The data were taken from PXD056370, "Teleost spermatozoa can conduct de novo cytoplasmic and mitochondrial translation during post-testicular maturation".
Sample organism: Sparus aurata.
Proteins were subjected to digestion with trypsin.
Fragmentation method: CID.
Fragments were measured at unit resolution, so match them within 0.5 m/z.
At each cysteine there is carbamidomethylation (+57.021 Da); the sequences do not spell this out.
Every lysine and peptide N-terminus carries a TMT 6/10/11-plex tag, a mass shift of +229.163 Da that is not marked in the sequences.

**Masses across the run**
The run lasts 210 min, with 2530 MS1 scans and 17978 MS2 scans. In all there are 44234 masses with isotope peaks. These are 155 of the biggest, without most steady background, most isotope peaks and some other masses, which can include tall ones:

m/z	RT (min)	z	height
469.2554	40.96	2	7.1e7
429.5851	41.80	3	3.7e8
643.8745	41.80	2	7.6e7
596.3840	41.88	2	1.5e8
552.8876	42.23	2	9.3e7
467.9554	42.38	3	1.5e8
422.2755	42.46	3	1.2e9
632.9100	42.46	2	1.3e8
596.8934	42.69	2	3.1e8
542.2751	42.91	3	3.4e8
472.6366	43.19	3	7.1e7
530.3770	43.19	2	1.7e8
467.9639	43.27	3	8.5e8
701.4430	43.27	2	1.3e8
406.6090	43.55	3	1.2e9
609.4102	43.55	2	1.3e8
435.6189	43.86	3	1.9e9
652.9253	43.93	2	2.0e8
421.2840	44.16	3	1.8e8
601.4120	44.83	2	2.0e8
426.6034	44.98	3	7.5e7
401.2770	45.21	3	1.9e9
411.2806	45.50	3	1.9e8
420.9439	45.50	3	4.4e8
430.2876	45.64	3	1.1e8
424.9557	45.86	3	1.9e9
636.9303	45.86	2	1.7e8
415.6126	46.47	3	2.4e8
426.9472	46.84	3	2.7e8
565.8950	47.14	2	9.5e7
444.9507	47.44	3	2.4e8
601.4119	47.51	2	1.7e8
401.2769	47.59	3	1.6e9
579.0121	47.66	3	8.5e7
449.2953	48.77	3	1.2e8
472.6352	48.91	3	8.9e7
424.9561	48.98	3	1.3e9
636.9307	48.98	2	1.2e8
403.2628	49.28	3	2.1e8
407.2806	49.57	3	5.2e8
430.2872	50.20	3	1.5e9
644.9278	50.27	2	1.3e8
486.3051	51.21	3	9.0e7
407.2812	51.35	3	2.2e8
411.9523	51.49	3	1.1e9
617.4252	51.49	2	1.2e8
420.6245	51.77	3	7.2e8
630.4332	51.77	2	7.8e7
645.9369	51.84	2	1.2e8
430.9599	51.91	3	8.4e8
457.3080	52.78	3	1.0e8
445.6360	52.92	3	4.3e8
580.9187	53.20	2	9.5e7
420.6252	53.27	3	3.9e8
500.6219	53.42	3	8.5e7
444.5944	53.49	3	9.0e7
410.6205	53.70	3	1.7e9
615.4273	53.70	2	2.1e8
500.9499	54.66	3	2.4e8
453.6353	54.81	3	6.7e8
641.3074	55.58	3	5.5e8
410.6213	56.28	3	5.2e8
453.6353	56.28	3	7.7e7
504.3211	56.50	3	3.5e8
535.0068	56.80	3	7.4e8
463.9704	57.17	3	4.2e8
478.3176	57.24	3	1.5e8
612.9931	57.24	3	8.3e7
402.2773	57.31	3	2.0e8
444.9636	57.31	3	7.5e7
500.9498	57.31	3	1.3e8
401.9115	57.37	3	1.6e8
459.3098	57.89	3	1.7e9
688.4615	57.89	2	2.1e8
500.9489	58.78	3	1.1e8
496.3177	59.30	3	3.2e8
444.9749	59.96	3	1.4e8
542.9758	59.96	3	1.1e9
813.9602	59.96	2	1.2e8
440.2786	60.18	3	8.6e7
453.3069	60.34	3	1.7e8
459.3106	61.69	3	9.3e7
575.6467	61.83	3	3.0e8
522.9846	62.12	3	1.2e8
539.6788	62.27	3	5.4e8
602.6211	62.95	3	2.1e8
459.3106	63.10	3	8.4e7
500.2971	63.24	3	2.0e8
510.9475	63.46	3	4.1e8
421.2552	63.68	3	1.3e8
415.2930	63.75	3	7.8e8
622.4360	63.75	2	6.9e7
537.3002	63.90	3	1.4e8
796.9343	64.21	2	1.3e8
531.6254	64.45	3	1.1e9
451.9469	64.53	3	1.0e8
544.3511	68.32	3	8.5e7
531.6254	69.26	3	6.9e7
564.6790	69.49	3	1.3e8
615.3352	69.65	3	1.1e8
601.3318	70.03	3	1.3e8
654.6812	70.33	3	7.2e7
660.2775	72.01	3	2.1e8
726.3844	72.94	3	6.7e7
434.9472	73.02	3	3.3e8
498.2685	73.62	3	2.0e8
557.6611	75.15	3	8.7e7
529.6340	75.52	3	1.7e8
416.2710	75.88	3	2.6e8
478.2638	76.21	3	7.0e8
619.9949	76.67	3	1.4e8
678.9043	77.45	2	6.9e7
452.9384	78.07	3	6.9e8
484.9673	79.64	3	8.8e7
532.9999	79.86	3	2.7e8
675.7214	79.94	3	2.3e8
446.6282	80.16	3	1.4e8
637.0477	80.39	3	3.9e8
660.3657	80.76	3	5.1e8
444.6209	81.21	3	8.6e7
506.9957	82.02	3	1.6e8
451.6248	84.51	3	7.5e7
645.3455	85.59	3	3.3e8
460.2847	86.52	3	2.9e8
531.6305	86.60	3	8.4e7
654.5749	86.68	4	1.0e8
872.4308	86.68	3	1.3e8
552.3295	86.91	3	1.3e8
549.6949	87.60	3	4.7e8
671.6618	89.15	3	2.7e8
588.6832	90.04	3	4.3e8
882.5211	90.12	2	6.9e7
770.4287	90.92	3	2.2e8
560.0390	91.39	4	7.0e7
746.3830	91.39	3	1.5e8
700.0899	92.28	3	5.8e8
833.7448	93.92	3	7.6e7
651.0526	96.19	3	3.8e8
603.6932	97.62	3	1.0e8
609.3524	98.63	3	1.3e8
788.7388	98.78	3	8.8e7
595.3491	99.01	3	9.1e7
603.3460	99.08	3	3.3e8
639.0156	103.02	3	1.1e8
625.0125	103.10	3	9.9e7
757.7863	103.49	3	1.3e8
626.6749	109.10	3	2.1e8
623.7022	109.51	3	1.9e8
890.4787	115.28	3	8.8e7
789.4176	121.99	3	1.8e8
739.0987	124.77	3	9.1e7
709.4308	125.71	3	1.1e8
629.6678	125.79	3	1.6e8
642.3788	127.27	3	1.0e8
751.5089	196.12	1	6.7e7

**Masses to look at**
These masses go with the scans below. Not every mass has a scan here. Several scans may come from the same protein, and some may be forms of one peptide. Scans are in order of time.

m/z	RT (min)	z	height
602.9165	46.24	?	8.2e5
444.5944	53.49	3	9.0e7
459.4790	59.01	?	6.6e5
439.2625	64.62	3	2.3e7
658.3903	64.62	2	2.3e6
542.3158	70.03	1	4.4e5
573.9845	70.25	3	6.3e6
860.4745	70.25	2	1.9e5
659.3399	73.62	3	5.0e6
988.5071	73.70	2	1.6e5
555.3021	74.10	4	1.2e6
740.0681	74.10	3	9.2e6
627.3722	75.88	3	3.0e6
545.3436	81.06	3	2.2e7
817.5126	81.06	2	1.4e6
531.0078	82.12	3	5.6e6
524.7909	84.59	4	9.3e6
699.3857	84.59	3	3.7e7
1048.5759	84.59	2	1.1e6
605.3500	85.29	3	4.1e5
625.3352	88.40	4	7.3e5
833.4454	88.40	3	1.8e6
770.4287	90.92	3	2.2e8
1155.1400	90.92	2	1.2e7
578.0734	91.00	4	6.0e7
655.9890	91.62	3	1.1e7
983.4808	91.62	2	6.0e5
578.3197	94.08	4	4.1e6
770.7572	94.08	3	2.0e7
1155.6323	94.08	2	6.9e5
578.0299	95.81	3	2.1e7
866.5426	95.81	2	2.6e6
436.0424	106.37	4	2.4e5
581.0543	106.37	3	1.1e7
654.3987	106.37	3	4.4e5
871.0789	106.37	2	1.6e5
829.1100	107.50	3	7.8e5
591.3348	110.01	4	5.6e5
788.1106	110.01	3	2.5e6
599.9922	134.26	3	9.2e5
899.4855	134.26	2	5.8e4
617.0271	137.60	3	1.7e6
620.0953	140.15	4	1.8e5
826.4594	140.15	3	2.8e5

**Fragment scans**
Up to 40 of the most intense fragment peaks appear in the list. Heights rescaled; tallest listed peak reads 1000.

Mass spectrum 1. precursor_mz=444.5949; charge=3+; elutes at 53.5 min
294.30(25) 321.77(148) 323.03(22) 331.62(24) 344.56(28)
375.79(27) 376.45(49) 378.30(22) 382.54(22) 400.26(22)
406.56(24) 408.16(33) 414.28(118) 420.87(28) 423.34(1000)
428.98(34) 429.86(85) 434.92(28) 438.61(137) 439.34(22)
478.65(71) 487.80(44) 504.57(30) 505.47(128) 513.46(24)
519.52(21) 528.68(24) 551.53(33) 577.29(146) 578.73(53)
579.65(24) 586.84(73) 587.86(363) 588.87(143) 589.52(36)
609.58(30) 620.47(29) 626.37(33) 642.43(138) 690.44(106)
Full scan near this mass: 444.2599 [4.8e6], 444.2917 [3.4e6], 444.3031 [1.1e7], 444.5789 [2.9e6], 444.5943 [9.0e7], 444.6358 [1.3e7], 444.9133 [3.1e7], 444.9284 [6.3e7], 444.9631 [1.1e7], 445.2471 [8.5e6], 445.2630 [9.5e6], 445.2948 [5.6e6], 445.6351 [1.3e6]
Interpretation: TM[Oxidation]VIHEK
Confidence: 0.99
From: Superoxide dismutase [Cu-Zn] (Cu-Zn-SOD, M9NZV8)
What each peak is: 321.77: y(3)++; 376.45: y(1); 414.28: b(5)++; 505.47: y(2); 577.29: b(3); 642.43: y(3); 690.44: b(4)

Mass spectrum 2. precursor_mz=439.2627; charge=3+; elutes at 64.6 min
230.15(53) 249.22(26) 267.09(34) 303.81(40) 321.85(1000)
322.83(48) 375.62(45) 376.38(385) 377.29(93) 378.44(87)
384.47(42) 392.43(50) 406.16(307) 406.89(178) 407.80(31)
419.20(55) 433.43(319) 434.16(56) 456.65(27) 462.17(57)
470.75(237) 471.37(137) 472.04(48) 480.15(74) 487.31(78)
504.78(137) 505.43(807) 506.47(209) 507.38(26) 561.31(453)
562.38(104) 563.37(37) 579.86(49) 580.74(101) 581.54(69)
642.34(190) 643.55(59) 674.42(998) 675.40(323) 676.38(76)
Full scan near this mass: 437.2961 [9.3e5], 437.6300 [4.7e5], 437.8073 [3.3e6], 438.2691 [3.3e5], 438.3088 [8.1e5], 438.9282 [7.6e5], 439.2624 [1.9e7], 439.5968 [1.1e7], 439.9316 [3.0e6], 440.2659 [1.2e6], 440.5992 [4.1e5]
Against scan 1, the neutral mass is about 16.00 Da lighter. Recurring here: that scan's y(1), y(2), y(3) and y(3)++. Moved by the same mass, divided by the ion's charge: scan 1's b(3) to 561.31, b(4) to 674.42, b(5)++ to 406.16.
Interpretation: TMVIHEK
Confidence: 0.99
From: Superoxide dismutase [Cu-Zn] (Cu-Zn-SOD, M9NZV8)
What each peak is: 321.85: y(3)++; 376.38: y(1); 377.29: y(1) 13C; 406.16: b(5)++; 433.43: precursor-H2O+++; 434.16: a(2); 462.17: b(2); 470.75: b(6)++; 487.31: y(2)-H2O; 505.43: y(2); 506.47: y(2) 13C; 561.31: b(3); 562.38: b(3) 13C; 642.34: y(3); 674.42: b(4); 675.40: b(4) 13C

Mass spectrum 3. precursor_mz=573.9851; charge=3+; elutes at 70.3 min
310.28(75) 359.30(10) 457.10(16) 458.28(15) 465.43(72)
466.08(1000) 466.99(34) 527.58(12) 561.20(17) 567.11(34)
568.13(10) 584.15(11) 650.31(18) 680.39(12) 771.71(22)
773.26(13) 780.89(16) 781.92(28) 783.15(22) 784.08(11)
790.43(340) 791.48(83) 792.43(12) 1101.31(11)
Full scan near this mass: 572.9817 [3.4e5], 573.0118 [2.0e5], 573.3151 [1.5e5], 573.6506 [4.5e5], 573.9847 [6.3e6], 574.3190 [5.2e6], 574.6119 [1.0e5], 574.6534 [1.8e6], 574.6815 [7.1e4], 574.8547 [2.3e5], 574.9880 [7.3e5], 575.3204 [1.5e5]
Interpretation: MVTNDPVDSKR
Confidence: 0.99
From: EF-hand domain-containing family member C2 (EFHC2, A0A671TRE6)
What each peak is: 310.28: y(3)++; 466.08: y(6)++; 790.43: b(5); 791.48: b(5) 13C

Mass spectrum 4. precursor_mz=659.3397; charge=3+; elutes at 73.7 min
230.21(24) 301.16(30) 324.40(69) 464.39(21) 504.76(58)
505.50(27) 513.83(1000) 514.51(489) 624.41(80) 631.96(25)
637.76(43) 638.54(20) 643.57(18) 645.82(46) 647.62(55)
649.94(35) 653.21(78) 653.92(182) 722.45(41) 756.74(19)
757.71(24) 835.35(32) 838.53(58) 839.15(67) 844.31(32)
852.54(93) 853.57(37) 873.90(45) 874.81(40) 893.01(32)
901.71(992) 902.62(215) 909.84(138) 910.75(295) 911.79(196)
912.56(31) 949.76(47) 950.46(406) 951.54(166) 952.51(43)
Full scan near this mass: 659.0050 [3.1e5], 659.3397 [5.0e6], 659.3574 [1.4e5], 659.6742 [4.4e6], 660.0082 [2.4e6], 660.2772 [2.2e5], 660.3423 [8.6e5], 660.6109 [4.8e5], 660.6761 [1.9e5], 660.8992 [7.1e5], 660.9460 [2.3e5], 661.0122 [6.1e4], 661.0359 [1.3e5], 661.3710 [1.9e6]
Interpretation: AYGSNIDYSEKDR
Confidence: 0.99
From: Sodium/potassium-transporting ATPase subunit beta (ATP1B1, A0A671UZW6)
What each peak is: 301.16: b(1); 324.40: y(3)++; 464.39: b(2); 513.83: y(6)++; 647.62: y(3); 722.45: b(5); 838.53: y(12)++; 901.71: b(12)++; 950.46: b(7); 951.54: b(7) 13C

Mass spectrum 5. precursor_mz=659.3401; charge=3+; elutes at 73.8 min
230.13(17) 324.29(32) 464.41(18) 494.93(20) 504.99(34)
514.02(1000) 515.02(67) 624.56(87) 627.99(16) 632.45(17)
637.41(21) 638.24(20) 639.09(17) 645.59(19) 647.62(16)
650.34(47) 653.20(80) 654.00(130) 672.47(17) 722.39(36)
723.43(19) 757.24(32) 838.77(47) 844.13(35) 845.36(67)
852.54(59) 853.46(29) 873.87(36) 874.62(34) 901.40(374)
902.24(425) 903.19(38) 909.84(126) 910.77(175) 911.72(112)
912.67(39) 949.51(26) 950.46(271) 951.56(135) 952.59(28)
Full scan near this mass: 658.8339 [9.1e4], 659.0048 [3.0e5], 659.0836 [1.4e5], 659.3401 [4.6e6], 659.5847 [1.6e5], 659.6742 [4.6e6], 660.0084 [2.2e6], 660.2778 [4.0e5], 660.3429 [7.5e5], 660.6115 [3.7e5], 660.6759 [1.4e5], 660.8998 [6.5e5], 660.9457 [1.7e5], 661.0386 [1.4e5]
The same precursor as scan 4 and at about the same time. The peaks in common include that scan's b(5), b(7), b(12)++, y(3)++ and y(6)++.
Interpretation: AYGSNIDYSEKDR
Confidence: 0.99
From: Sodium/potassium-transporting ATPase subunit beta (ATP1B1, A0A671UZW6)
What each peak is: 324.29: y(3)++; 514.02: y(6)++; 722.39: b(5); 723.43: b(5) 13C; 844.13: b(11)++; 901.40: b(12)++; 950.46: b(7); 951.56: b(7) 13C

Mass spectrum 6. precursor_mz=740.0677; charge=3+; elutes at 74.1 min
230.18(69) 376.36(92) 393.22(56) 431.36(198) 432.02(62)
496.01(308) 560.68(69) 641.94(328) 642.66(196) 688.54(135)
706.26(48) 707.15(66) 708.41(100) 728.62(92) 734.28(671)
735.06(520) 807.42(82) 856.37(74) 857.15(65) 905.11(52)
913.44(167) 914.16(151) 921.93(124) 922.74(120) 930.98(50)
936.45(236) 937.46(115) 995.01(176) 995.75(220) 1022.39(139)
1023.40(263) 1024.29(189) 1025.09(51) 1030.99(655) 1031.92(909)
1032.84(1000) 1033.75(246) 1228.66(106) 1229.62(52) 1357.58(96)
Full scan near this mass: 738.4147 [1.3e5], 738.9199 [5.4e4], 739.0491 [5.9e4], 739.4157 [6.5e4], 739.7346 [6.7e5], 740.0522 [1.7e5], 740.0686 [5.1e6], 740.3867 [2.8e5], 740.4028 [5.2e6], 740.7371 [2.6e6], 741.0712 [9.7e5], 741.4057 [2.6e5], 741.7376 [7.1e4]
Interpretation: YNSNVEYEEQKK
Confidence: 0.99
From: DPY30 domain-containing protein 1 (A0A671YA52)
What each peak is: 376.36: y(1); 393.22: b(1); 431.36: y(3)++; 496.01: y(4)++; 560.68: y(5)++; 641.94: y(6)++; 706.26: y(7)++; 708.41: b(4); 734.28: precursor-H2O+++; 807.42: b(5); 856.37: y(10)++; 921.93: b(11)++; 936.45: b(6); 937.46: b(6) 13C; 1228.66: b(8); 1229.62: b(8) 13C; 1357.58: b(9)

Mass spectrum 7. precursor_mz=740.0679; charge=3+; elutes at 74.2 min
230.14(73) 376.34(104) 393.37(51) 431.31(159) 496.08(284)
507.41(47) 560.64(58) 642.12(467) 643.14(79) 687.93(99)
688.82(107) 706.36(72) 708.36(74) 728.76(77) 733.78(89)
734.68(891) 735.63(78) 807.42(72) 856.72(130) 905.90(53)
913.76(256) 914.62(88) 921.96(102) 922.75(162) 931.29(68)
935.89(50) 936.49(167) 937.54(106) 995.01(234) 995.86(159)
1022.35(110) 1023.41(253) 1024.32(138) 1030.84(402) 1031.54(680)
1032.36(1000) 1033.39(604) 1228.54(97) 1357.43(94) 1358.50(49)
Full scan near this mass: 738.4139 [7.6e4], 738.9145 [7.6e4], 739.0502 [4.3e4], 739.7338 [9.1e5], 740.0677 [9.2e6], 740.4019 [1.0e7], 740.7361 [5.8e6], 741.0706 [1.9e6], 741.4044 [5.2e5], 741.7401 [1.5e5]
Same precursor as scan 6 and at about the same time. Shared peaks include scan 6's b(11)++, y(1), y(3)++, y(4)++, y(5)++, y(6)++, y(7)++ and y(10)++.
Interpretation: YNSNVEYEEQKK
Confidence: 0.99
From: DPY30 domain-containing protein 1 (A0A671YA52)
What each peak is: 376.34: y(1); 393.37: b(1); 431.31: y(3)++; 496.08: y(4)++; 507.41: b(2); 560.64: y(5)++; 642.12: y(6)++; 706.36: y(7)++; 708.36: b(4); 733.78: y(2); 807.42: b(5); 856.72: y(10)++; 913.76: y(11)++; 921.96: b(11)++; 936.49: b(6); 937.54: b(6) 13C; 1228.54: b(8); 1357.43: b(9); 1358.50: b(9) 13C

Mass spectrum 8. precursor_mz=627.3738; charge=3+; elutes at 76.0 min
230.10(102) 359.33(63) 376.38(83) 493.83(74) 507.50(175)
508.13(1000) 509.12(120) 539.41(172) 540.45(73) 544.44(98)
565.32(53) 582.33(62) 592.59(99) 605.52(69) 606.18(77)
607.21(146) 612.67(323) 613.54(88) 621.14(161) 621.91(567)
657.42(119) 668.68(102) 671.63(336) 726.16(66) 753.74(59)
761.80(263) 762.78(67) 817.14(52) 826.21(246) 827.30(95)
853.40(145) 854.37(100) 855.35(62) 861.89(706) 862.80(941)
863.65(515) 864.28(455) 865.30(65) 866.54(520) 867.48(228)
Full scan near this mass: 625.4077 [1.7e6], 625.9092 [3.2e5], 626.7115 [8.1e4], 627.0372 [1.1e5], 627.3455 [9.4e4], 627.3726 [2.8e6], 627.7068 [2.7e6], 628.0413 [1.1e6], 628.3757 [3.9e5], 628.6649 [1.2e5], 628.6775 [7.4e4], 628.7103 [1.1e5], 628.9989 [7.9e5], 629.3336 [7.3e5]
Interpretation: EANIKPTEYK
Confidence: 0.99
From: Zgc:152830 (zgc:152830, A0A671U9K6)
What each peak is: 376.38: y(1); 508.13: b(5)++; 539.41: y(2); 540.45: y(2) 13C; 544.44: b(3); 607.21: b(7)++; 612.67: y(6)++; 657.42: b(4); 671.63: b(8)++; 726.16: y(8)++; 761.80: y(9)++; 866.54: y(5); 867.48: y(5) 13C

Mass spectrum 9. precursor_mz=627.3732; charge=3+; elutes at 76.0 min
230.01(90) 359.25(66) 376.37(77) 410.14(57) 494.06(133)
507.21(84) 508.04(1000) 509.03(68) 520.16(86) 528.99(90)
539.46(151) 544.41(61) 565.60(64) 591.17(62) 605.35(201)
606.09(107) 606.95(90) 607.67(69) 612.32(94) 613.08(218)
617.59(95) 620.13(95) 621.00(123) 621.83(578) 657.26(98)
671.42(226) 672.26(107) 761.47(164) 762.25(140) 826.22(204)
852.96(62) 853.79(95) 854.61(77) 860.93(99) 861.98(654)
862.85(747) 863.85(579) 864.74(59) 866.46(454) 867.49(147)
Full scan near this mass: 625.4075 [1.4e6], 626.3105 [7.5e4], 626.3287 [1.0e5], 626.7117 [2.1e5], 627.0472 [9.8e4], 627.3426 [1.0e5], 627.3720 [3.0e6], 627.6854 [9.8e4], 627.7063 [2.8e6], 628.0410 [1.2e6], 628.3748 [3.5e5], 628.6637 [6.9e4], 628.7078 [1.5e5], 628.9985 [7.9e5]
Same precursor as scan 8 and at about the same time. The peaks in common include that scan's b(4), b(5)++, b(8)++, y(1), y(2), y(5), y(6)++ and y(9)++.
Interpretation: EANIKPTEYK
Confidence: 0.99
From: Zgc:152830 (zgc:152830, A0A671U9K6)
What each peak is: 376.37: y(1); 508.04: b(5)++; 539.46: y(2); 544.41: b(3); 612.32: y(6)++; 657.26: b(4); 671.42: b(8)++; 761.47: y(9)++; 866.46: y(5); 867.49: y(5) 13C

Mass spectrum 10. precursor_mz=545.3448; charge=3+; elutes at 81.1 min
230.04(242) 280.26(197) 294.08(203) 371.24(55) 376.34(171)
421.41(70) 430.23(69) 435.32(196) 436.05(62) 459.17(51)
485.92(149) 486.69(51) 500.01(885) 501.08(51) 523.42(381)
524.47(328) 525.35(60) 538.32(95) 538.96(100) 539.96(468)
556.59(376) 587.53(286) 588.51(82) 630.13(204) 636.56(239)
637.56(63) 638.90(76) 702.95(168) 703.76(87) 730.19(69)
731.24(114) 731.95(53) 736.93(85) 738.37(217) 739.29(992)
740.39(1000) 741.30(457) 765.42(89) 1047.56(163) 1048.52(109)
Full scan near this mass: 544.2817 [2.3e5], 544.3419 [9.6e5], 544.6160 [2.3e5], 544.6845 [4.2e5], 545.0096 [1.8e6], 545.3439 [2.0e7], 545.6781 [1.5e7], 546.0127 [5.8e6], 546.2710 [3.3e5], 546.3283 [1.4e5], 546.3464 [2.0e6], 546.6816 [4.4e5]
Interpretation: KPGQELFK
Confidence: 0.99
From: EF-hand domain-containing family member C2 (EFHC2, A0A671TRE6)
What each peak is: 371.24: b(3)++; 376.34: y(1); 435.32: b(4)++; 500.01: b(5)++; 523.42: y(2); 556.59: b(6)++; 587.53: b(1); 588.51: b(1) 13C; 630.13: b(7)++; 636.56: y(3); 637.56: y(3) 13C; 765.42: y(4); 1047.56: y(7); 1048.52: y(7) 13C

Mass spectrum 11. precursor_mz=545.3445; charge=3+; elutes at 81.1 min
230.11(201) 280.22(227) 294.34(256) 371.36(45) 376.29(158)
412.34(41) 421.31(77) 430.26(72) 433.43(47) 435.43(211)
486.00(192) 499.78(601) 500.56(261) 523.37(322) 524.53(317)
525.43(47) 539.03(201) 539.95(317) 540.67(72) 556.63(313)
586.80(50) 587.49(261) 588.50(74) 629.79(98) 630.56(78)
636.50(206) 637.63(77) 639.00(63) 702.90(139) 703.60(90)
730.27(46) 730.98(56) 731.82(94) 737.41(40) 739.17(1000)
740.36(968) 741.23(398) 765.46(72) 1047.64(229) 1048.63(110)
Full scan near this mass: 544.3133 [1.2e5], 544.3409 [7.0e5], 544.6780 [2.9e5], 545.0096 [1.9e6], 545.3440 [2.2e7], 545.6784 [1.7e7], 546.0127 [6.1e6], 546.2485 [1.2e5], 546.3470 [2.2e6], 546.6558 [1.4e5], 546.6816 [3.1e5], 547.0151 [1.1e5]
Same precursor as scan 10 and at about the same time. Recurring here: that scan's b(5)++, b(6)++, b(7)++, y(1), y(2), y(3), y(4) and y(7).
Interpretation: KPGQELFK
Confidence: 0.99
From: EF-hand domain-containing family member C2 (EFHC2, A0A671TRE6)
What each peak is: 294.34: b(1)++; 371.36: b(3)++; 376.29: y(1); 435.43: b(4)++; 499.78: b(5)++; 523.37: y(2); 556.63: b(6)++; 587.49: b(1); 588.50: b(1) 13C; 629.79: b(7)++; 636.50: y(3); 637.63: y(3) 13C; 765.46: y(4); 1047.64: y(7); 1048.63: y(7) 13C

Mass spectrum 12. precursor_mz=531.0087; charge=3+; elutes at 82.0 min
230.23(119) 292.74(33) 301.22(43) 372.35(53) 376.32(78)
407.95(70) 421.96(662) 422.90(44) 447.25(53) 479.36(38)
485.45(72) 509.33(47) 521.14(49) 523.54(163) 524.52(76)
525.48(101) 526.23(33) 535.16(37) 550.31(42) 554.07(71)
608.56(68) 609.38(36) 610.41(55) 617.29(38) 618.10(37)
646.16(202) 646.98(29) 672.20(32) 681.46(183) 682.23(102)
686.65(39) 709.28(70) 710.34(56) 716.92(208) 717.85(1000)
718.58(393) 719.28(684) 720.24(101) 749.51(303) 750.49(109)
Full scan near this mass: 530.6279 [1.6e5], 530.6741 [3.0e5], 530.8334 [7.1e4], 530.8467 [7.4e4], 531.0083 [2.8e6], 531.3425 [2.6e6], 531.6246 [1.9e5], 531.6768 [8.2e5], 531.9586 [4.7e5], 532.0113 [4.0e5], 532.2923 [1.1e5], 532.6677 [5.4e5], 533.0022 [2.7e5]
Interpretation: AALKPEFK
Confidence: 0.99
From: ATP synthase F1 subunit epsilon (atp5f1e, A0A671VJG6)
What each peak is: 301.22: b(1); 372.35: b(2); 376.32: y(1); 421.96: b(4)++; 485.45: b(3); 523.54: y(2); 524.52: y(2) 13C; 525.48: precursor-H2O+++; 554.07: y(5)++; 608.56: b(7)++; 610.41: y(6)++; 646.16: y(7)++; 749.51: y(4); 750.49: y(4) 13C

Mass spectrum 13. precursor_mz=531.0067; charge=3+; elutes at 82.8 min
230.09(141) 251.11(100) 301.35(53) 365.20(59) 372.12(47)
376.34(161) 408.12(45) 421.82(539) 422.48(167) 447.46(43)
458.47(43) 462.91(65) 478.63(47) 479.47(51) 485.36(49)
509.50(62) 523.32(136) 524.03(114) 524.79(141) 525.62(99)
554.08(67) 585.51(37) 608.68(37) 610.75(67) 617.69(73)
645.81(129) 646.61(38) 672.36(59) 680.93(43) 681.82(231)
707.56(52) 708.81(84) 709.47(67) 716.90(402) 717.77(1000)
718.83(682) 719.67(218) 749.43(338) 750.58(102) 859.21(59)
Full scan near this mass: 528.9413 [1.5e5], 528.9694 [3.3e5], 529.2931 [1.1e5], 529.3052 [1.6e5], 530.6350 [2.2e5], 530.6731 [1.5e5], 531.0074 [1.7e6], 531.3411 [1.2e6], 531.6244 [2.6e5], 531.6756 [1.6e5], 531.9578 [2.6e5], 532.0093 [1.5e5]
Same precursor as scan 12. Recurring here: scan 12's b(2), b(3), b(4)++, y(1), y(2), y(4), y(5)++ and y(7)++.
Interpretation: AALKPEFK
Confidence: 0.95
From: ATP synthase F1 subunit epsilon (atp5f1e, A0A671VJG6)
What each peak is: 301.35: b(1); 372.12: b(2); 376.34: y(1); 421.82: b(4)++; 485.36: b(3); 523.32: y(2); 554.08: y(5)++; 645.81: y(7)++; 749.43: y(4); 750.58: y(4) 13C

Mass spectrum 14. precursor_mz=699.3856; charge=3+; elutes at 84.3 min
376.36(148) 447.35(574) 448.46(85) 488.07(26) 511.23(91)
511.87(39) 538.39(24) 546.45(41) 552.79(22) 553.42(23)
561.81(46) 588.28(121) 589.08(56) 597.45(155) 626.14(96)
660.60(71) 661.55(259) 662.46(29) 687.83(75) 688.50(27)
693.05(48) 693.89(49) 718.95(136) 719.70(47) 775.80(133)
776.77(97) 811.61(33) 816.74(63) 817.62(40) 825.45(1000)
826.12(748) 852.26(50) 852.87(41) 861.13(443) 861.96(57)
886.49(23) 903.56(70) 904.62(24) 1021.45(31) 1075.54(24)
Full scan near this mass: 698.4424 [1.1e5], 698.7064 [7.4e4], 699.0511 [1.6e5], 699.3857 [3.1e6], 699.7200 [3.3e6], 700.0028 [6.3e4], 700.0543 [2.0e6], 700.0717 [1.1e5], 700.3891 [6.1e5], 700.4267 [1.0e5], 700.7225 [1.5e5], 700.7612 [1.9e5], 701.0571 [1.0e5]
Interpretation: HVGDLGNVTAGADNVAK
Confidence: 0.99
From: Superoxide dismutase [Cu-Zn] (Cu-Zn-SOD, M9NZV8)
What each peak is: 376.36: y(1); 447.35: y(2); 448.46: y(2) 13C; 488.07: y(8)++; 511.23: b(8)++; 538.39: y(9)++; 546.45: y(3); 561.81: b(9)++; 588.28: y(10)++ or b(10)-H2O++; 597.45: b(10)++; 626.14: b(11)++; 660.60: y(4); 661.55: b(12)++; 718.95: b(13)++; 775.80: b(14)++; 825.45: b(15)++; 861.13: b(16)++; 903.56: y(7); 1075.54: y(9)

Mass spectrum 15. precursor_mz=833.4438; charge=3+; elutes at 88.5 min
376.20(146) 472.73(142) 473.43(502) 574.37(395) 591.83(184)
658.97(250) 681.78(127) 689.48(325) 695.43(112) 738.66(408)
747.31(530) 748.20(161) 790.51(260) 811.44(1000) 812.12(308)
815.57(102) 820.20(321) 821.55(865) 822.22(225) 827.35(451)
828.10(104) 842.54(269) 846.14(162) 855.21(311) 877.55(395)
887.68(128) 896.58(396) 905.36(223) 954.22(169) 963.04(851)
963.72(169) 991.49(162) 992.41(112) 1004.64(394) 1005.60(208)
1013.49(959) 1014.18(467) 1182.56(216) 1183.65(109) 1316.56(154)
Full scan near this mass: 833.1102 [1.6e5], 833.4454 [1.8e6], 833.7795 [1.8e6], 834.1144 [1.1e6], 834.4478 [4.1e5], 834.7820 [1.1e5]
Interpretation: VGAHTFPNEPTLQSTDTPK
Confidence: 0.99
From: ATP synthase complex subunit 8 (ATP8, A0A060VHV8)
What each peak is: 376.20: y(1); 473.43: y(2); 574.37: y(3); 591.83: b(9)++; 658.97: y(10)++; 681.78: y(16)+++ or b(11)-H2O++; 689.48: y(4); 695.43: b(5); 738.66: b(12)-H2O++; 747.31: b(12)++; 790.51: y(5); 811.44: b(13)++; 842.54: b(6); 846.14: b(14)-H2O++; 855.21: b(14)++; 877.55: y(6); 896.58: b(15)-H2O++; 905.36: b(15)++; 954.22: b(16)-H2O++; 963.04: b(16)++; 1004.64: b(17)-H2O++; 1005.60: y(7); 1013.49: b(17)++; 1182.56: b(9); 1183.65: b(9) 13C

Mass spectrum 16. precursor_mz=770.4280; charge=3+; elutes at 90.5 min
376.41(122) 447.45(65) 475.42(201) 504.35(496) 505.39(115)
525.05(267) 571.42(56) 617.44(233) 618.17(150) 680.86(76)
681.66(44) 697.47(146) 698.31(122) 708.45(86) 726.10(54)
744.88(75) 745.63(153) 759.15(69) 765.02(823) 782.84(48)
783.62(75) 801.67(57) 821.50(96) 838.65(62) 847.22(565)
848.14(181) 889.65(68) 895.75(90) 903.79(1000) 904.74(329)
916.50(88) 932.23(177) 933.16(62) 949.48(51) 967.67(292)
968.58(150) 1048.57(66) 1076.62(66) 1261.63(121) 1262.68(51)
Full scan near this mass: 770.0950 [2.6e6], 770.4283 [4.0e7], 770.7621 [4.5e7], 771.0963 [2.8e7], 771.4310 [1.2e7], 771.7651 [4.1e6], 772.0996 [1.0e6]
Interpretation: EIVHIQVGQCGNQIGAK
Confidence: 0.99
From: a variant or close relative of Tubulin/FtsZ GTPase domain-containing protein (tubb2b, A0A671YTM8)
What each peak is: 376.41: y(1); 447.45: y(2); 475.42: b(6)++; 504.35: y(3); 505.39: y(3) 13C; 525.05: b(7)++; 571.42: b(3); 617.44: y(4); 680.86: y(11)++; 697.47: b(10)++; 708.45: b(4); 726.10: b(11)++; 744.88: y(12)++; 745.63: y(5); 782.84: b(12)++; 801.67: y(13)++; 821.50: b(5); 847.22: b(13)++; 903.79: b(14)++; 916.50: y(7); 932.23: b(15)++; 949.48: b(6); 967.67: b(16)++; 1048.57: b(7); 1076.62: y(8); 1261.63: y(10); 1262.68: y(10) 13C

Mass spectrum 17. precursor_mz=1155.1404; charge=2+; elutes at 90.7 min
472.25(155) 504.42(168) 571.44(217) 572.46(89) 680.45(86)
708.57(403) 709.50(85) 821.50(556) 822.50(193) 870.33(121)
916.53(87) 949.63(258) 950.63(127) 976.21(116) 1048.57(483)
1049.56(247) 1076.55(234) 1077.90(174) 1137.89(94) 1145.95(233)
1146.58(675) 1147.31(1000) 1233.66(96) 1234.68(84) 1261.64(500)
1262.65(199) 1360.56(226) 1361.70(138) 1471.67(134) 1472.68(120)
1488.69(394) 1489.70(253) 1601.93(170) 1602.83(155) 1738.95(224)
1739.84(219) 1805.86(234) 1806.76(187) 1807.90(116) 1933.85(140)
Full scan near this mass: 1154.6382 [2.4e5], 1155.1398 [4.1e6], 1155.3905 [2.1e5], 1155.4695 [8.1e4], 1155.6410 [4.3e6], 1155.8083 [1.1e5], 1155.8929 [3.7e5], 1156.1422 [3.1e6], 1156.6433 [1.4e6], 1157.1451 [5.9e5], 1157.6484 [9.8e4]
The same neutral mass as scan 16, in a different charge state and at about the same time. Shared peaks include scan 16's b(4), b(5), b(6), b(7), y(3), y(7), y(8) and y(10).
Interpretation: EIVHIQVGQCGNQIGAK
Confidence: 0.99
From: a variant or close relative of Tubulin/FtsZ GTPase domain-containing protein (tubb2b, A0A671YTM8)
What each peak is: 472.25: b(2); 504.42: y(3); 571.44: b(3); 572.46: b(3) 13C; 680.45: a(4); 708.57: b(4); 709.50: b(4) 13C; 821.50: b(5); 822.50: b(5) 13C; 870.33: y(14)++; 916.53: y(7); 949.63: b(6); 950.63: b(6) 13C; 976.21: y(16)++; 1048.57: b(7); 1049.56: b(7) 13C; 1076.55: y(8); 1146.58: precursor-H2O++; 1233.66: b(9); 1234.68: b(9) 13C; 1261.64: y(10); 1262.65: y(10) 13C; 1360.56: y(11); 1361.70: y(11) 13C; 1471.67: y(12)-NH3; 1472.68: y(12)-NH3 13C; 1488.69: y(12); 1489.70: y(12) 13C; 1601.93: y(13); 1602.83: y(13) 13C; 1738.95: y(14); 1739.84: y(14) 13C; 1805.86: b(14); 1806.76: b(14) 13C; 1933.85: b(16)

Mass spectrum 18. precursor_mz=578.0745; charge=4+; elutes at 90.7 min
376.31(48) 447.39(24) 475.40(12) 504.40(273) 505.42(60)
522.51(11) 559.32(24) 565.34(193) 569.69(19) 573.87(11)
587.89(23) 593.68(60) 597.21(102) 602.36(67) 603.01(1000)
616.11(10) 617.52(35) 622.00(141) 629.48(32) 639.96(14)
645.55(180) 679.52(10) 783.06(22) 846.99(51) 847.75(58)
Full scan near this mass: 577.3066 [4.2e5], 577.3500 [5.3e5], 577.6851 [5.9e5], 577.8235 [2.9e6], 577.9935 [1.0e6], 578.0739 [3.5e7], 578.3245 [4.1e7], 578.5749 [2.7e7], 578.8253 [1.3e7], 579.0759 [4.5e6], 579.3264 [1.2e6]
The same neutral mass as scan 16, in a different charge state and at about the same time. Recurring here: scan 16's b(12)++, b(13)++, y(1), y(2) and y(3).
Interpretation: EIVHIQVGQCGNQIGAK
Confidence: 0.90
From: a variant or close relative of Tubulin/FtsZ GTPase domain-containing protein (tubb2b, A0A671YTM8)
What each peak is: 376.31: y(1); 447.39: y(2); 504.40: y(3); 505.42: y(3) 13C; 603.01: y(9)++; 783.06: b(12)++; 846.99: b(13)++

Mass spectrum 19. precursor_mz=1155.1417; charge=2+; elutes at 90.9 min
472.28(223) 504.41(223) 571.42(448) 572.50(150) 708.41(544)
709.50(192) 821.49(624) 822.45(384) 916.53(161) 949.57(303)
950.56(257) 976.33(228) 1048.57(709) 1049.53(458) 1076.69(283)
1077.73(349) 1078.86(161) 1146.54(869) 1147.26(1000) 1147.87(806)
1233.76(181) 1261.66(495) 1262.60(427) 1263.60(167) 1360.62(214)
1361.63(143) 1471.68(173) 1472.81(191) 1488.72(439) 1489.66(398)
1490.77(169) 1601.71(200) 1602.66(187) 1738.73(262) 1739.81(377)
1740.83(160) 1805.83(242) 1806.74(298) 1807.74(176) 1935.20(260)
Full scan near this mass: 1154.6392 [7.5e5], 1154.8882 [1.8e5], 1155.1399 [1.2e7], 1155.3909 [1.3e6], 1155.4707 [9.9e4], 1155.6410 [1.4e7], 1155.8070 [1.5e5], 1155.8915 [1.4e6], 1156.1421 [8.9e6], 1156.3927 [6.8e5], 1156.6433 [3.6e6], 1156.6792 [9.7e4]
The same precursor as scan 17 and at about the same time. Shared peaks include that scan's y(7), y(8), y(10), y(11), y(12), y(13), y(14) and y(16)++.
Interpretation: EIVHIQVGQCGNQIGAK
Confidence: 0.99
From: a variant or close relative of Tubulin/FtsZ GTPase domain-containing protein (tubb2b, A0A671YTM8)
What each peak is: 472.28: b(2); 504.41: y(3); 571.42: b(3); 572.50: b(3) 13C; 708.41: b(4); 709.50: b(4) 13C; 821.49: b(5); 822.45: b(5) 13C; 916.53: y(7); 949.57: b(6); 976.33: y(16)++; 1048.57: b(7); 1049.53: b(7) 13C; 1076.69: y(8); 1146.54: precursor-H2O++; 1233.76: b(9); 1261.66: y(10); 1262.60: y(10) 13C; 1360.62: y(11); 1361.63: y(11) 13C; 1471.68: y(12)-NH3; 1472.81: y(12)-NH3 13C; 1488.72: y(12); 1489.66: y(12) 13C; 1601.71: y(13); 1602.66: y(13) 13C; 1738.73: y(14); 1805.83: b(14); 1806.74: b(14) 13C

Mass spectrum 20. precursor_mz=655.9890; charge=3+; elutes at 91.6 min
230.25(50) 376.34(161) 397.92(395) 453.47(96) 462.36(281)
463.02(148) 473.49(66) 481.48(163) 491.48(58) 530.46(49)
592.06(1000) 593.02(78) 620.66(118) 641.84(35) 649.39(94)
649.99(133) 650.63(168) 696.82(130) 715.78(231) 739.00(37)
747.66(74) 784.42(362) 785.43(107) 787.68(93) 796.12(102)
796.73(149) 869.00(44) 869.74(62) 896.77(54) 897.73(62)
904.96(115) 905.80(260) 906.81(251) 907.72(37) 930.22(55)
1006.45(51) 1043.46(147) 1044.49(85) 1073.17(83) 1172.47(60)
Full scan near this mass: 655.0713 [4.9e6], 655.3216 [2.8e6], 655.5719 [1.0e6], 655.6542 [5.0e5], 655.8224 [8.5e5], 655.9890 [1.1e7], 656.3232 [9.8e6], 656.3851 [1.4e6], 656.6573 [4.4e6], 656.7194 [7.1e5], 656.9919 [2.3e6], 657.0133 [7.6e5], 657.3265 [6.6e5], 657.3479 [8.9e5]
Interpretation: YFEDGSDEFRDK
Confidence: 0.99
From: Dynein axonemal intermediate chain 1 (DNAI1, A0A671TXQ2)
What each peak is: 376.34: y(1); 397.92: y(4)++; 462.36: y(5)++; 473.49: y(2)-H2O; 491.48: y(2); 592.06: y(8)++; 649.39: y(9)++; 784.42: b(4); 785.43: b(4) 13C; 787.68: y(11)++; 796.12: b(11)++; 1043.46: b(7); 1044.49: b(7) 13C; 1172.47: b(8)

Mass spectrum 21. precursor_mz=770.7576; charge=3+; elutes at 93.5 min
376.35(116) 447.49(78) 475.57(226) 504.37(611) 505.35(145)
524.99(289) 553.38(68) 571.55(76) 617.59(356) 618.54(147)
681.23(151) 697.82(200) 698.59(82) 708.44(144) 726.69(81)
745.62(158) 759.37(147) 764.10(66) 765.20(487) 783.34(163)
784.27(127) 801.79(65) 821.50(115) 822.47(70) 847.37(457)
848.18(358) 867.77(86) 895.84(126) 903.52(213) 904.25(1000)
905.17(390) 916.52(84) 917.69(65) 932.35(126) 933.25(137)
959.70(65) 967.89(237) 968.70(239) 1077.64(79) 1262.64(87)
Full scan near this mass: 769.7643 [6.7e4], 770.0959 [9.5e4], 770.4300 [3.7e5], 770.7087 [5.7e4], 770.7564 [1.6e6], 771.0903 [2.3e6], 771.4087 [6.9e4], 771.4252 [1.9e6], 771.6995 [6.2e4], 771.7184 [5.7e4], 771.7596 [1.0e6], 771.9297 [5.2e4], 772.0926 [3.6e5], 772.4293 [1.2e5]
Compared with scan 18, this peptide measures about 0.98 Da heavier. The peaks in common include scan 18's b(12)++, b(13)++, y(1), y(2) and y(3).
Interpretation: EIVHIQVGQ[Deamidated]CGNQIGAK
Confidence: 0.60
Runners-up: EIVHIQVGQCGN[Deamidated]QIGAK, probability 0.30
The peaks do not settle the modification site.
From: a variant or close relative of Tubulin/FtsZ GTPase domain-containing protein (tubb2b, A0A671YTM8)
What each peak is for the first candidate: 376.35: y(1); 447.49: y(2); 475.57: b(6)++; 504.37: y(3); 505.35: y(3) 13C; 524.99: b(7)++; 571.55: b(3); 617.59: y(4); 618.54: y(4) 13C; 681.23: y(11)++; 697.82: b(10)++; 708.44: b(4); 726.69: b(11)++; 745.62: y(5) or y(12)++; 765.20: precursor-H2O+++; 783.34: b(12)++; 801.79: y(13)++; 821.50: b(5); 822.47: b(5) 13C; 847.37: b(13)++; 904.25: b(14)++; 916.52: y(7); 932.35: b(15)++; 1262.64: y(10)

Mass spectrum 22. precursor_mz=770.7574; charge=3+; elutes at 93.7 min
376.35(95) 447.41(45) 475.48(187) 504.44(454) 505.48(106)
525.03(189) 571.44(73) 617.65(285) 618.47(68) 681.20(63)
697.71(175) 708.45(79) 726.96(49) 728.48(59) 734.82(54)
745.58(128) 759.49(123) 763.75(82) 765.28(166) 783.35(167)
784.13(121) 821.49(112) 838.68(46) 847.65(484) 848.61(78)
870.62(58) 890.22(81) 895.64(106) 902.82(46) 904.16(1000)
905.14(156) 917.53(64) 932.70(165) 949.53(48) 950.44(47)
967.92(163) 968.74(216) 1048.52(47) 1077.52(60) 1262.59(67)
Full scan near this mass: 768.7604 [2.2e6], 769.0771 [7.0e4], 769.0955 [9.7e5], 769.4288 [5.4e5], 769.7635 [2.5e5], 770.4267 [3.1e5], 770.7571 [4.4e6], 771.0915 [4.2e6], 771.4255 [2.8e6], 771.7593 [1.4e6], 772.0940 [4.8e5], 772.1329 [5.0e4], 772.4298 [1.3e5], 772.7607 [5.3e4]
Relative to scan 18, this peptide measures about 0.98 Da heavier. The peaks in common include that scan's b(12)++, y(1), y(2) and y(3).
Interpretation: EIVHIQVGQCGN[Deamidated]QIGAK
Confidence: 0.95
From: a variant or close relative of Tubulin/FtsZ GTPase domain-containing protein (tubb2b, A0A671YTM8)
What each peak is: 376.35: y(1); 447.41: y(2); 475.48: b(6)++; 504.44: y(3); 505.48: y(3) 13C; 525.03: b(7)++; 571.44: b(3); 617.65: b(9)++; 697.71: b(10)++; 708.45: b(4); 728.48: y(5)-NH3; 745.58: y(5); 783.35: b(12)++; 821.49: b(5); 838.68: b(13)-H2O++; 847.65: b(13)++; 870.62: y(14)++; 904.16: b(14)++; 917.53: y(7); 932.70: b(15)++; 949.53: b(6); 1077.52: y(8); 1262.59: y(10)

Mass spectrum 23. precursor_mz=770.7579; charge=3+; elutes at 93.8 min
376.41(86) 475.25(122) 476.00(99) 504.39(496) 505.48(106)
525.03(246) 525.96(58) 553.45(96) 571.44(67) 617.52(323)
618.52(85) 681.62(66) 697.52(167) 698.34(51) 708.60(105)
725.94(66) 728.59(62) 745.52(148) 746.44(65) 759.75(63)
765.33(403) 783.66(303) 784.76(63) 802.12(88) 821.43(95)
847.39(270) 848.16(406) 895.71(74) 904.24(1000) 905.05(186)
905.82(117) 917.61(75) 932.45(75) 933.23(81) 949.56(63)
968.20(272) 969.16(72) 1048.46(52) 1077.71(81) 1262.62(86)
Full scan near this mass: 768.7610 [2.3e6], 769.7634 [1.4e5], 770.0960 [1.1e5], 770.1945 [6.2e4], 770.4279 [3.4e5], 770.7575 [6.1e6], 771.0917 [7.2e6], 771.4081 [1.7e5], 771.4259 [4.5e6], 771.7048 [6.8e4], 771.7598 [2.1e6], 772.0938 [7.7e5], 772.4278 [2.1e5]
Same precursor as scan 22 and at about the same time. The peaks in common include scan 22's b(12)++, b(13)++, b(14)++, y(1), y(3), y(7), y(8) and y(10).
Interpretation: EIVHIQVGQCGN[Deamidated]QIGAK
Confidence: 0.85
Runners-up: EIVHIQVGQCGNQ[Deamidated]IGAK, probability 0.10
The peaks do not settle the modification site.
From: a variant or close relative of Tubulin/FtsZ GTPase domain-containing protein (tubb2b, A0A671YTM8)
What each peak is for the first candidate: 376.41: y(1); 475.25: b(6)++; 504.39: y(3); 505.48: y(3) 13C; 525.03: b(7)++; 553.45: b(8)++ or b(3)-H2O; 571.44: b(3); 617.52: y(4); 618.52: y(4) 13C; 681.62: y(11)++; 697.52: b(10)++; 708.60: b(4); 725.94: b(11)++; 728.59: y(5)-NH3; 745.52: y(5) or y(12)++; 783.66: b(12)++; 802.12: y(13)++; 821.43: b(5); 847.39: b(13)++; 904.24: b(14)++; 917.61: y(7); 949.56: b(6); 968.20: b(16)++; 1048.46: b(7); 1077.71: y(8); 1262.62: y(10)

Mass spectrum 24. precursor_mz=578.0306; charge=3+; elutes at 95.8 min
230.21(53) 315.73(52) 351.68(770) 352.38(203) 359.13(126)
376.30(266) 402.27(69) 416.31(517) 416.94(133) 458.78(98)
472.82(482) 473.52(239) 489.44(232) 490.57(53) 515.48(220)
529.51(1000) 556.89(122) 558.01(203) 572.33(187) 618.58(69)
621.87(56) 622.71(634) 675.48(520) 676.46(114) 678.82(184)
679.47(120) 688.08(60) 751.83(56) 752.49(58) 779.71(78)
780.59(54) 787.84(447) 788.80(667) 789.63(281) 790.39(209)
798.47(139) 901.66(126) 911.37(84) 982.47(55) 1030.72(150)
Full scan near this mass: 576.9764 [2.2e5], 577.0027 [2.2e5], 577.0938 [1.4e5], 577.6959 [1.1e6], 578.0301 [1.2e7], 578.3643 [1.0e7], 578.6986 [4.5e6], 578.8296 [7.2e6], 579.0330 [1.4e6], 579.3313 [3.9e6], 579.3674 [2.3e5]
Interpretation: KDELIGEIK
Confidence: 0.99
From: D-3-phosphoglycerate dehydrogenase (PHGDH, A0A671YUI3)
What each peak is: 351.68: b(2)++; 376.30: y(1); 416.31: b(3)++; 472.82: b(4)++; 489.44: y(2); 490.57: y(2) 13C; 529.51: b(5)++; 558.01: b(6)++; 572.33: precursor-H2O+++; 618.58: y(3); 622.71: b(7)++; 675.48: y(4); 676.46: y(4) 13C; 678.82: b(8)++; 901.66: y(6); 1030.72: y(7)

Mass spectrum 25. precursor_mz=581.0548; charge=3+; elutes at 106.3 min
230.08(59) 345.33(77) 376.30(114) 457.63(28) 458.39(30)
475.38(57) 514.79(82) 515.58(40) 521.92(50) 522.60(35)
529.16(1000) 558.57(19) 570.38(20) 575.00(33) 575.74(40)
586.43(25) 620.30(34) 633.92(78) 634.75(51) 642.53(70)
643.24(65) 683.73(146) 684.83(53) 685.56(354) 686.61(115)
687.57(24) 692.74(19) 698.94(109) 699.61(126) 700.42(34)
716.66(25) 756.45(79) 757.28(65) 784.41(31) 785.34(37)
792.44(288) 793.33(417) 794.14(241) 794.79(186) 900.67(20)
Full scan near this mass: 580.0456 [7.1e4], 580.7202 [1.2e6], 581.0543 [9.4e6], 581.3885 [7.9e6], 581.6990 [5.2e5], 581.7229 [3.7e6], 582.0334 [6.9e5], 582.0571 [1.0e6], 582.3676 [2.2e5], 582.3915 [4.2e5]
Interpretation: DLGALKPLVK
Confidence: 0.99
From: D-3-phosphoglycerate dehydrogenase (PHGDH, A0A671YUI3)
What each peak is: 345.33: b(1); 376.30: y(1); 475.38: y(2); 521.92: y(5)++; 529.16: b(6)++; 586.43: b(4); 642.53: y(8)++; 683.73: b(9)++; 685.56: y(4); 686.61: y(4) 13C; 698.94: y(9)++

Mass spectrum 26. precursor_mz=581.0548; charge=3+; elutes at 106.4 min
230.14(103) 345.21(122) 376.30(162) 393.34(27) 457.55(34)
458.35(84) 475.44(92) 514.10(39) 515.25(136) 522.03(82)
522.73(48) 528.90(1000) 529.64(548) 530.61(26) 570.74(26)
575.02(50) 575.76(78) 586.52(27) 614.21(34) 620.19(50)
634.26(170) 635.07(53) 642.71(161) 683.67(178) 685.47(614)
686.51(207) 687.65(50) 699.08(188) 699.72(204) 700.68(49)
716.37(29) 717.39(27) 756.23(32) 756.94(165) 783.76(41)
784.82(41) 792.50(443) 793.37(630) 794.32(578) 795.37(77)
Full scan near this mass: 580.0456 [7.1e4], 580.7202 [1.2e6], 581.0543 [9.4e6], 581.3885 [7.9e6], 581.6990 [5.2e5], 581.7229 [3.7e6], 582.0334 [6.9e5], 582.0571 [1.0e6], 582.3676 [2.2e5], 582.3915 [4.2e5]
Same precursor as scan 25 and at about the same time. The peaks in common include scan 25's b(6)++, b(9)++, y(1), y(2), y(4), y(5)++, y(8)++ and y(9)++.
Interpretation: DLGALKPLVK
Confidence: 0.99
From: D-3-phosphoglycerate dehydrogenase (PHGDH, A0A671YUI3)
What each peak is: 345.21: b(1); 376.30: y(1); 458.35: b(2) or y(2)-NH3; 475.44: y(2); 515.25: b(3); 522.03: y(5)++; 528.90: b(6)++; 586.52: b(4); 614.21: y(7)++; 634.26: b(8)++; 642.71: y(8)++; 683.67: b(9)++; 685.47: y(4); 686.51: y(4) 13C; 699.08: y(9)++

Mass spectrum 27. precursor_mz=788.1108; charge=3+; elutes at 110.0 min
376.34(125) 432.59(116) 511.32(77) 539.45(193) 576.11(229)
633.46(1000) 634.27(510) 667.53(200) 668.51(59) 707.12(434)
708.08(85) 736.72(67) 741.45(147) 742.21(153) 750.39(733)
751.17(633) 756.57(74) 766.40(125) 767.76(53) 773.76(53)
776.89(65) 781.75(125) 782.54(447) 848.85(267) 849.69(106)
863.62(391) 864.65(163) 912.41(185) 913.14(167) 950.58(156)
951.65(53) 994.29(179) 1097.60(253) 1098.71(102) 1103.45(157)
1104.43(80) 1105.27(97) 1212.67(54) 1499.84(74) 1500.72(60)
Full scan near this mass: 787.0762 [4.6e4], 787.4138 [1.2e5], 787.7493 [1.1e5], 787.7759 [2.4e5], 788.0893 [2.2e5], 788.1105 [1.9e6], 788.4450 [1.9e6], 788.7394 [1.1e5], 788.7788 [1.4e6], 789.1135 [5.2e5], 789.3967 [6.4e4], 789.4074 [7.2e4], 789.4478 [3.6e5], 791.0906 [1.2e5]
Interpretation: TKYGIEDFSPVQYK
Confidence: 0.99
From: EF-hand domain-containing family member C2 (EFHC2, A0A671TRE6)
What each peak is: 376.34: y(1); 432.59: y(5)++; 511.32: b(5)++; 539.45: y(2); 576.11: b(6)++; 633.46: b(7)++; 667.53: y(3); 668.51: y(3) 13C; 707.12: b(8)++; 741.45: b(9)-H2O++; 750.39: b(9)++; 756.57: y(11)++; 766.40: y(4); 782.54: precursor-H2O+++; 848.85: b(11)++; 863.62: y(5); 864.65: y(5) 13C; 912.41: b(12)++; 950.58: y(6); 951.65: y(6) 13C; 994.29: b(13)++; 1097.60: y(7); 1098.71: y(7) 13C; 1212.67: y(8); 1499.84: b(9); 1500.72: b(9) 13C

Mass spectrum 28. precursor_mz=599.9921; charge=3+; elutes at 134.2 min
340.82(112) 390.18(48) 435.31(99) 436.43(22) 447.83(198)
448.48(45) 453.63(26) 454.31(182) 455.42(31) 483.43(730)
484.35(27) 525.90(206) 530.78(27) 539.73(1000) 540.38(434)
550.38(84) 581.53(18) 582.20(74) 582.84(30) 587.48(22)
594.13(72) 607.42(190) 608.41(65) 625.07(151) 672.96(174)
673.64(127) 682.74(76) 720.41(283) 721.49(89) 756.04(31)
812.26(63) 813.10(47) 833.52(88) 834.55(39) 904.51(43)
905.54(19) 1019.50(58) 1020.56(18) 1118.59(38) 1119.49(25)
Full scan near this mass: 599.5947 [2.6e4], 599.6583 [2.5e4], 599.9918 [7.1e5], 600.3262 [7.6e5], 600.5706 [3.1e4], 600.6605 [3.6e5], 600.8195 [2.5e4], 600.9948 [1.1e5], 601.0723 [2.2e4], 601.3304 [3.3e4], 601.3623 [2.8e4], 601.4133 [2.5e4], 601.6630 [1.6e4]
Interpretation: SHPEVDALIGDFLR
Confidence: 0.99
From: RIIa domain-containing protein (riiad1, A0A671X017)
What each peak is: 340.82: b(4)++; 390.18: b(5)++; 435.31: y(3); 436.43: y(3) 13C; 447.83: b(6)++; 454.31: b(2); 455.42: b(2) 13C; 483.43: b(7)++; 530.78: b(8)-H2O++; 539.73: b(8)++; 550.38: y(4); 587.48: b(9)-H2O++; 594.13: precursor-H2O+++; 607.42: y(5); 608.41: y(5) 13C; 625.07: b(10)++; 672.96: y(12)++; 720.41: y(6); 721.49: y(6) 13C; 756.04: b(12)++; 833.52: y(7); 834.55: y(7) 13C; 904.51: y(8); 905.54: y(8) 13C; 1019.50: y(9); 1020.56: y(9) 13C; 1118.59: y(10); 1119.49: y(10) 13C

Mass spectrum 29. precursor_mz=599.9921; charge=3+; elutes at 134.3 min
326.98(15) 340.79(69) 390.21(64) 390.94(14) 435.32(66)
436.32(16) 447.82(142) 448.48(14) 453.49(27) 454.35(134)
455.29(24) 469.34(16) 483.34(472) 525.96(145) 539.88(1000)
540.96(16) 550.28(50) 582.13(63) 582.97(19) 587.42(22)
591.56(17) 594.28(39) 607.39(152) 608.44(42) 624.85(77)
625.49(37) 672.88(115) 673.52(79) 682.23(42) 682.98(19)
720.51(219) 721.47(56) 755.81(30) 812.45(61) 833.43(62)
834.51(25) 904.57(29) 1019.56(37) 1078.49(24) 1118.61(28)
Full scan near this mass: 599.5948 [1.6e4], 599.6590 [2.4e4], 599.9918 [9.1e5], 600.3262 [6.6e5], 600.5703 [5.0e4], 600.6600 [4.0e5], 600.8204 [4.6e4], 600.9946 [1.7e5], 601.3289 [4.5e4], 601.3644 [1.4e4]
The same precursor as scan 28 and at about the same time. Shared peaks include scan 28's y(4), y(5), y(6), y(7), y(8), y(9), y(10) and y(12)++.
Interpretation: SHPEVDALIGDFLR
Confidence: 0.99
From: RIIa domain-containing protein (riiad1, A0A671X017)
What each peak is: 340.79: b(4)++; 390.21: b(5)++; 435.32: y(3); 447.82: b(6)++; 454.35: b(2); 455.29: b(2) 13C; 483.34: b(7)++; 539.88: b(8)++; 550.28: y(4); 587.42: b(9)-H2O++; 607.39: y(5); 608.44: y(5) 13C; 672.88: y(12)++; 720.51: y(6); 721.47: y(6) 13C; 812.45: b(13)++; 833.43: y(7); 834.51: y(7) 13C; 904.57: y(8); 1019.56: y(9); 1078.49: b(8); 1118.61: y(10)

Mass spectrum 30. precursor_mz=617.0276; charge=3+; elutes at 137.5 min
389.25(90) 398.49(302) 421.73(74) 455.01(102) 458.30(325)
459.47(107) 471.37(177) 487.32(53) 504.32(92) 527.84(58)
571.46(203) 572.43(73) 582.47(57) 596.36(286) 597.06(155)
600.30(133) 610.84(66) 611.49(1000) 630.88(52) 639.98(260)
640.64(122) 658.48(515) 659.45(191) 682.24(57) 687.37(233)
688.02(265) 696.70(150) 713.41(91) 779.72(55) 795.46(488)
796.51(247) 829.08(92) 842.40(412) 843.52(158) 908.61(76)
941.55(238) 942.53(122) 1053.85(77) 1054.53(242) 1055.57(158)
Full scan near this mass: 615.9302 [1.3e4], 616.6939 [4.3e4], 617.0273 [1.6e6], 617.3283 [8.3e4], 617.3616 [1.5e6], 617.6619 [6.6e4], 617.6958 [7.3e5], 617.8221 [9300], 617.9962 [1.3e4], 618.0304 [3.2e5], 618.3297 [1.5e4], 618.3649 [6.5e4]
Interpretation: GAEILEVLHSLPSVR
Confidence: 0.99
From: 26S proteasome non-ATPase regulatory subunit 6 (PSMD6, A0A671UKP9)
What each peak is: 389.25: y(7)-H2O++; 398.49: y(7)++; 421.73: b(6)++; 455.01: y(8)++; 458.30: y(4); 459.47: y(4) 13C; 471.37: b(7)++; 487.32: b(3); 504.32: y(9)++; 527.84: b(8)++; 571.46: y(5); 572.43: y(5) 13C; 582.47: b(4)-H2O; 596.36: b(9)++; 600.30: b(4); 630.88: b(10)-H2O++; 639.98: b(10)++; 658.48: y(6); 659.45: y(6) 13C; 682.24: y(12)++; 687.37: b(11)-H2O++; 696.70: b(11)++; 713.41: b(5); 779.72: b(13)-H2O++; 795.46: y(7); 796.51: y(7) 13C; 829.08: b(14)-H2O++; 842.40: b(6); 843.52: b(6) 13C; 908.61: y(8); 941.55: b(7); 942.53: b(7) 13C; 1054.53: b(8); 1055.57: b(8) 13C

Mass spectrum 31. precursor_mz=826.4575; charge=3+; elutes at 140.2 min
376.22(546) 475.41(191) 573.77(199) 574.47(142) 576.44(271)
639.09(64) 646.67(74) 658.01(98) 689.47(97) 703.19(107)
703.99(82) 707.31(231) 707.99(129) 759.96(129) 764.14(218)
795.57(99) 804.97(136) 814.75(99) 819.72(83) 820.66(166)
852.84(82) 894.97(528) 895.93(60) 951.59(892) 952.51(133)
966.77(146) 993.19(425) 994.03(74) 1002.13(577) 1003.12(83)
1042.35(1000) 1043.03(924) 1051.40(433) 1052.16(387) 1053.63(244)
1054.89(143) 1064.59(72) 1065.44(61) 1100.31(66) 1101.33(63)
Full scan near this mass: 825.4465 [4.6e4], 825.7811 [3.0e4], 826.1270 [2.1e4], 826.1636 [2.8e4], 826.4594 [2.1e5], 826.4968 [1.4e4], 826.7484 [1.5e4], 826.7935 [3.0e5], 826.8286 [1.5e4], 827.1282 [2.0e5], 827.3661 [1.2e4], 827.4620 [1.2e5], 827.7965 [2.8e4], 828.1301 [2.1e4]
Interpretation: LVDHVYDDQVIDFLTVK
Confidence: 0.99
From: Dolichyl-diphosphooligosaccharide--protein glycosyltransferase subunit 1 (RPN1, A0A671VF76)
What each peak is: 376.22: y(1); 475.41: y(2); 576.44: y(3); 646.67: y(9)++; 658.01: b(9)++; 689.47: y(4); 707.31: b(10)++; 764.14: b(11)++; 820.66: precursor-H2O+++; 894.97: b(13)++; 951.59: y(6); 952.51: y(6) 13C; 993.19: b(15)-H2O++; 1002.13: b(15)++; 1051.40: b(16)++; 1053.63: b(7)-H2O; 1064.59: y(7); 1065.44: y(7) 13C

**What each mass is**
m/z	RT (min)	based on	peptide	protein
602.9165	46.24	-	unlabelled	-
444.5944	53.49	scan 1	TM[Oxidation]VIHEK	Cu-Zn-SOD
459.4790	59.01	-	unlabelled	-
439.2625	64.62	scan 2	TMVIHEK	Cu-Zn-SOD
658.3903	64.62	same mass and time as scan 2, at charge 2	TMVIHEK	Cu-Zn-SOD
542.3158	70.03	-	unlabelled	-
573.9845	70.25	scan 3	MVTNDPVDSKR	EFHC2
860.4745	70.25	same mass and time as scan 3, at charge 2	MVTNDPVDSKR	EFHC2
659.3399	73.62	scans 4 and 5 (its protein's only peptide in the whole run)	AYGSNIDYSEKDR	ATP1B1 (rests on one peptide)
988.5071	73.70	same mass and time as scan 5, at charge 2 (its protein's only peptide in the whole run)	AYGSNIDYSEKDR	ATP1B1 (rests on one peptide)
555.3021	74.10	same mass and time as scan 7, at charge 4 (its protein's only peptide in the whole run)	YNSNVEYEEQKK	DPY30 domain-containing protein 1 (A0A671YA52) (rests on one peptide)
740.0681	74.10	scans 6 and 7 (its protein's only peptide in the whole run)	YNSNVEYEEQKK	DPY30 domain-containing protein 1 (A0A671YA52) (rests on one peptide)
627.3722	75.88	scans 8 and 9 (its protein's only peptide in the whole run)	EANIKPTEYK	Zgc:152830 (A0A671U9K6) (rests on one peptide)
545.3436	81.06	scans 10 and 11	KPGQELFK	EFHC2
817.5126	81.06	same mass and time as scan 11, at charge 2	KPGQELFK	EFHC2
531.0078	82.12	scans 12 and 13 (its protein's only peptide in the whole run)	AALKPEFK	atp5f1e (rests on one peptide)
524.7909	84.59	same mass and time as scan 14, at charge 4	HVGDLGNVTAGADNVAK	Cu-Zn-SOD
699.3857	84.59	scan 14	HVGDLGNVTAGADNVAK	Cu-Zn-SOD
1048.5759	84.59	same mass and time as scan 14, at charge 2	HVGDLGNVTAGADNVAK	Cu-Zn-SOD
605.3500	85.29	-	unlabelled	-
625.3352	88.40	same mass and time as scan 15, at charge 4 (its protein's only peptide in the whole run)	VGAHTFPNEPTLQSTDTPK	ATP8 (rests on one peptide)
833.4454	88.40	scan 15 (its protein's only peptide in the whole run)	VGAHTFPNEPTLQSTDTPK	ATP8 (rests on one peptide)
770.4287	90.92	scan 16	EIVHIQVGQCGNQIGAK	a variant or close relative of tubb2b
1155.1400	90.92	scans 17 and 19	EIVHIQVGQCGNQIGAK	a variant or close relative of tubb2b
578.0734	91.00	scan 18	EIVHIQVGQCGNQIGAK	a variant or close relative of tubb2b
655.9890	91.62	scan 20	YFEDGSDEFRDK	DNAI1
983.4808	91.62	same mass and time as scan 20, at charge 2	YFEDGSDEFRDK	DNAI1
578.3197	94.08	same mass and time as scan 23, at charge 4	EIVHIQVGQCGN[Deamidated]QIGAK (site uncertain)	a variant or close relative of tubb2b
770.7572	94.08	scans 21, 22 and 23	EIVHIQVGQCGN[Deamidated]QIGAK	a variant or close relative of tubb2b
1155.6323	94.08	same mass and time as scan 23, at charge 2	EIVHIQVGQCGN[Deamidated]QIGAK (site uncertain)	a variant or close relative of tubb2b
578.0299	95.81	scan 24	KDELIGEIK	PHGDH
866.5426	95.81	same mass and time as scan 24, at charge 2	KDELIGEIK	PHGDH
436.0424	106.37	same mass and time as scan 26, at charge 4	DLGALKPLVK	PHGDH
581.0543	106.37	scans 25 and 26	DLGALKPLVK	PHGDH
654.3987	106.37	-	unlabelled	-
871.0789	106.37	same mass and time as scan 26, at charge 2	DLGALKPLVK	PHGDH
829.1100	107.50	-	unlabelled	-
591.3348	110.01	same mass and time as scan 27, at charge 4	TKYGIEDFSPVQYK	EFHC2
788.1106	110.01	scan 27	TKYGIEDFSPVQYK	EFHC2
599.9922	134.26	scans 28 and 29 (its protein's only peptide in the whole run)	SHPEVDALIGDFLR	riiad1 (rests on one peptide)
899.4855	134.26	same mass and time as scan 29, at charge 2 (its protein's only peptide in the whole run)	SHPEVDALIGDFLR	riiad1 (rests on one peptide)
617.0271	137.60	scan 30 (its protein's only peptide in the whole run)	GAEILEVLHSLPSVR	PSMD6 (rests on one peptide)
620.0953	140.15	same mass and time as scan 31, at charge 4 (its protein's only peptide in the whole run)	LVDHVYDDQVIDFLTVK	RPN1 (rests on one peptide)
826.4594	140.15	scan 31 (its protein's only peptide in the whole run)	LVDHVYDDQVIDFLTVK	RPN1 (rests on one peptide)

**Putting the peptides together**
- Scans 1, 2 and 14: 2 peptides of Superoxide dismutase [Cu-Zn] (Cu-Zn-SOD, M9NZV8). These scans cover residues 81-97 and 117-123 of its 154 residues.
- Scans 3, 10, 11 and 27: 3 peptides of EF-hand domain-containing family member C2 (EFHC2, A0A671TRE6). These scans cover residues 363-376, 437-447 and 485-492 of its 752 residues.
- Scans 24, 25 and 26: 2 peptides of D-3-phosphoglycerate dehydrogenase (PHGDH, A0A671YUI3). These scans cover residues 38-46 and 512-521 of its 528 residues.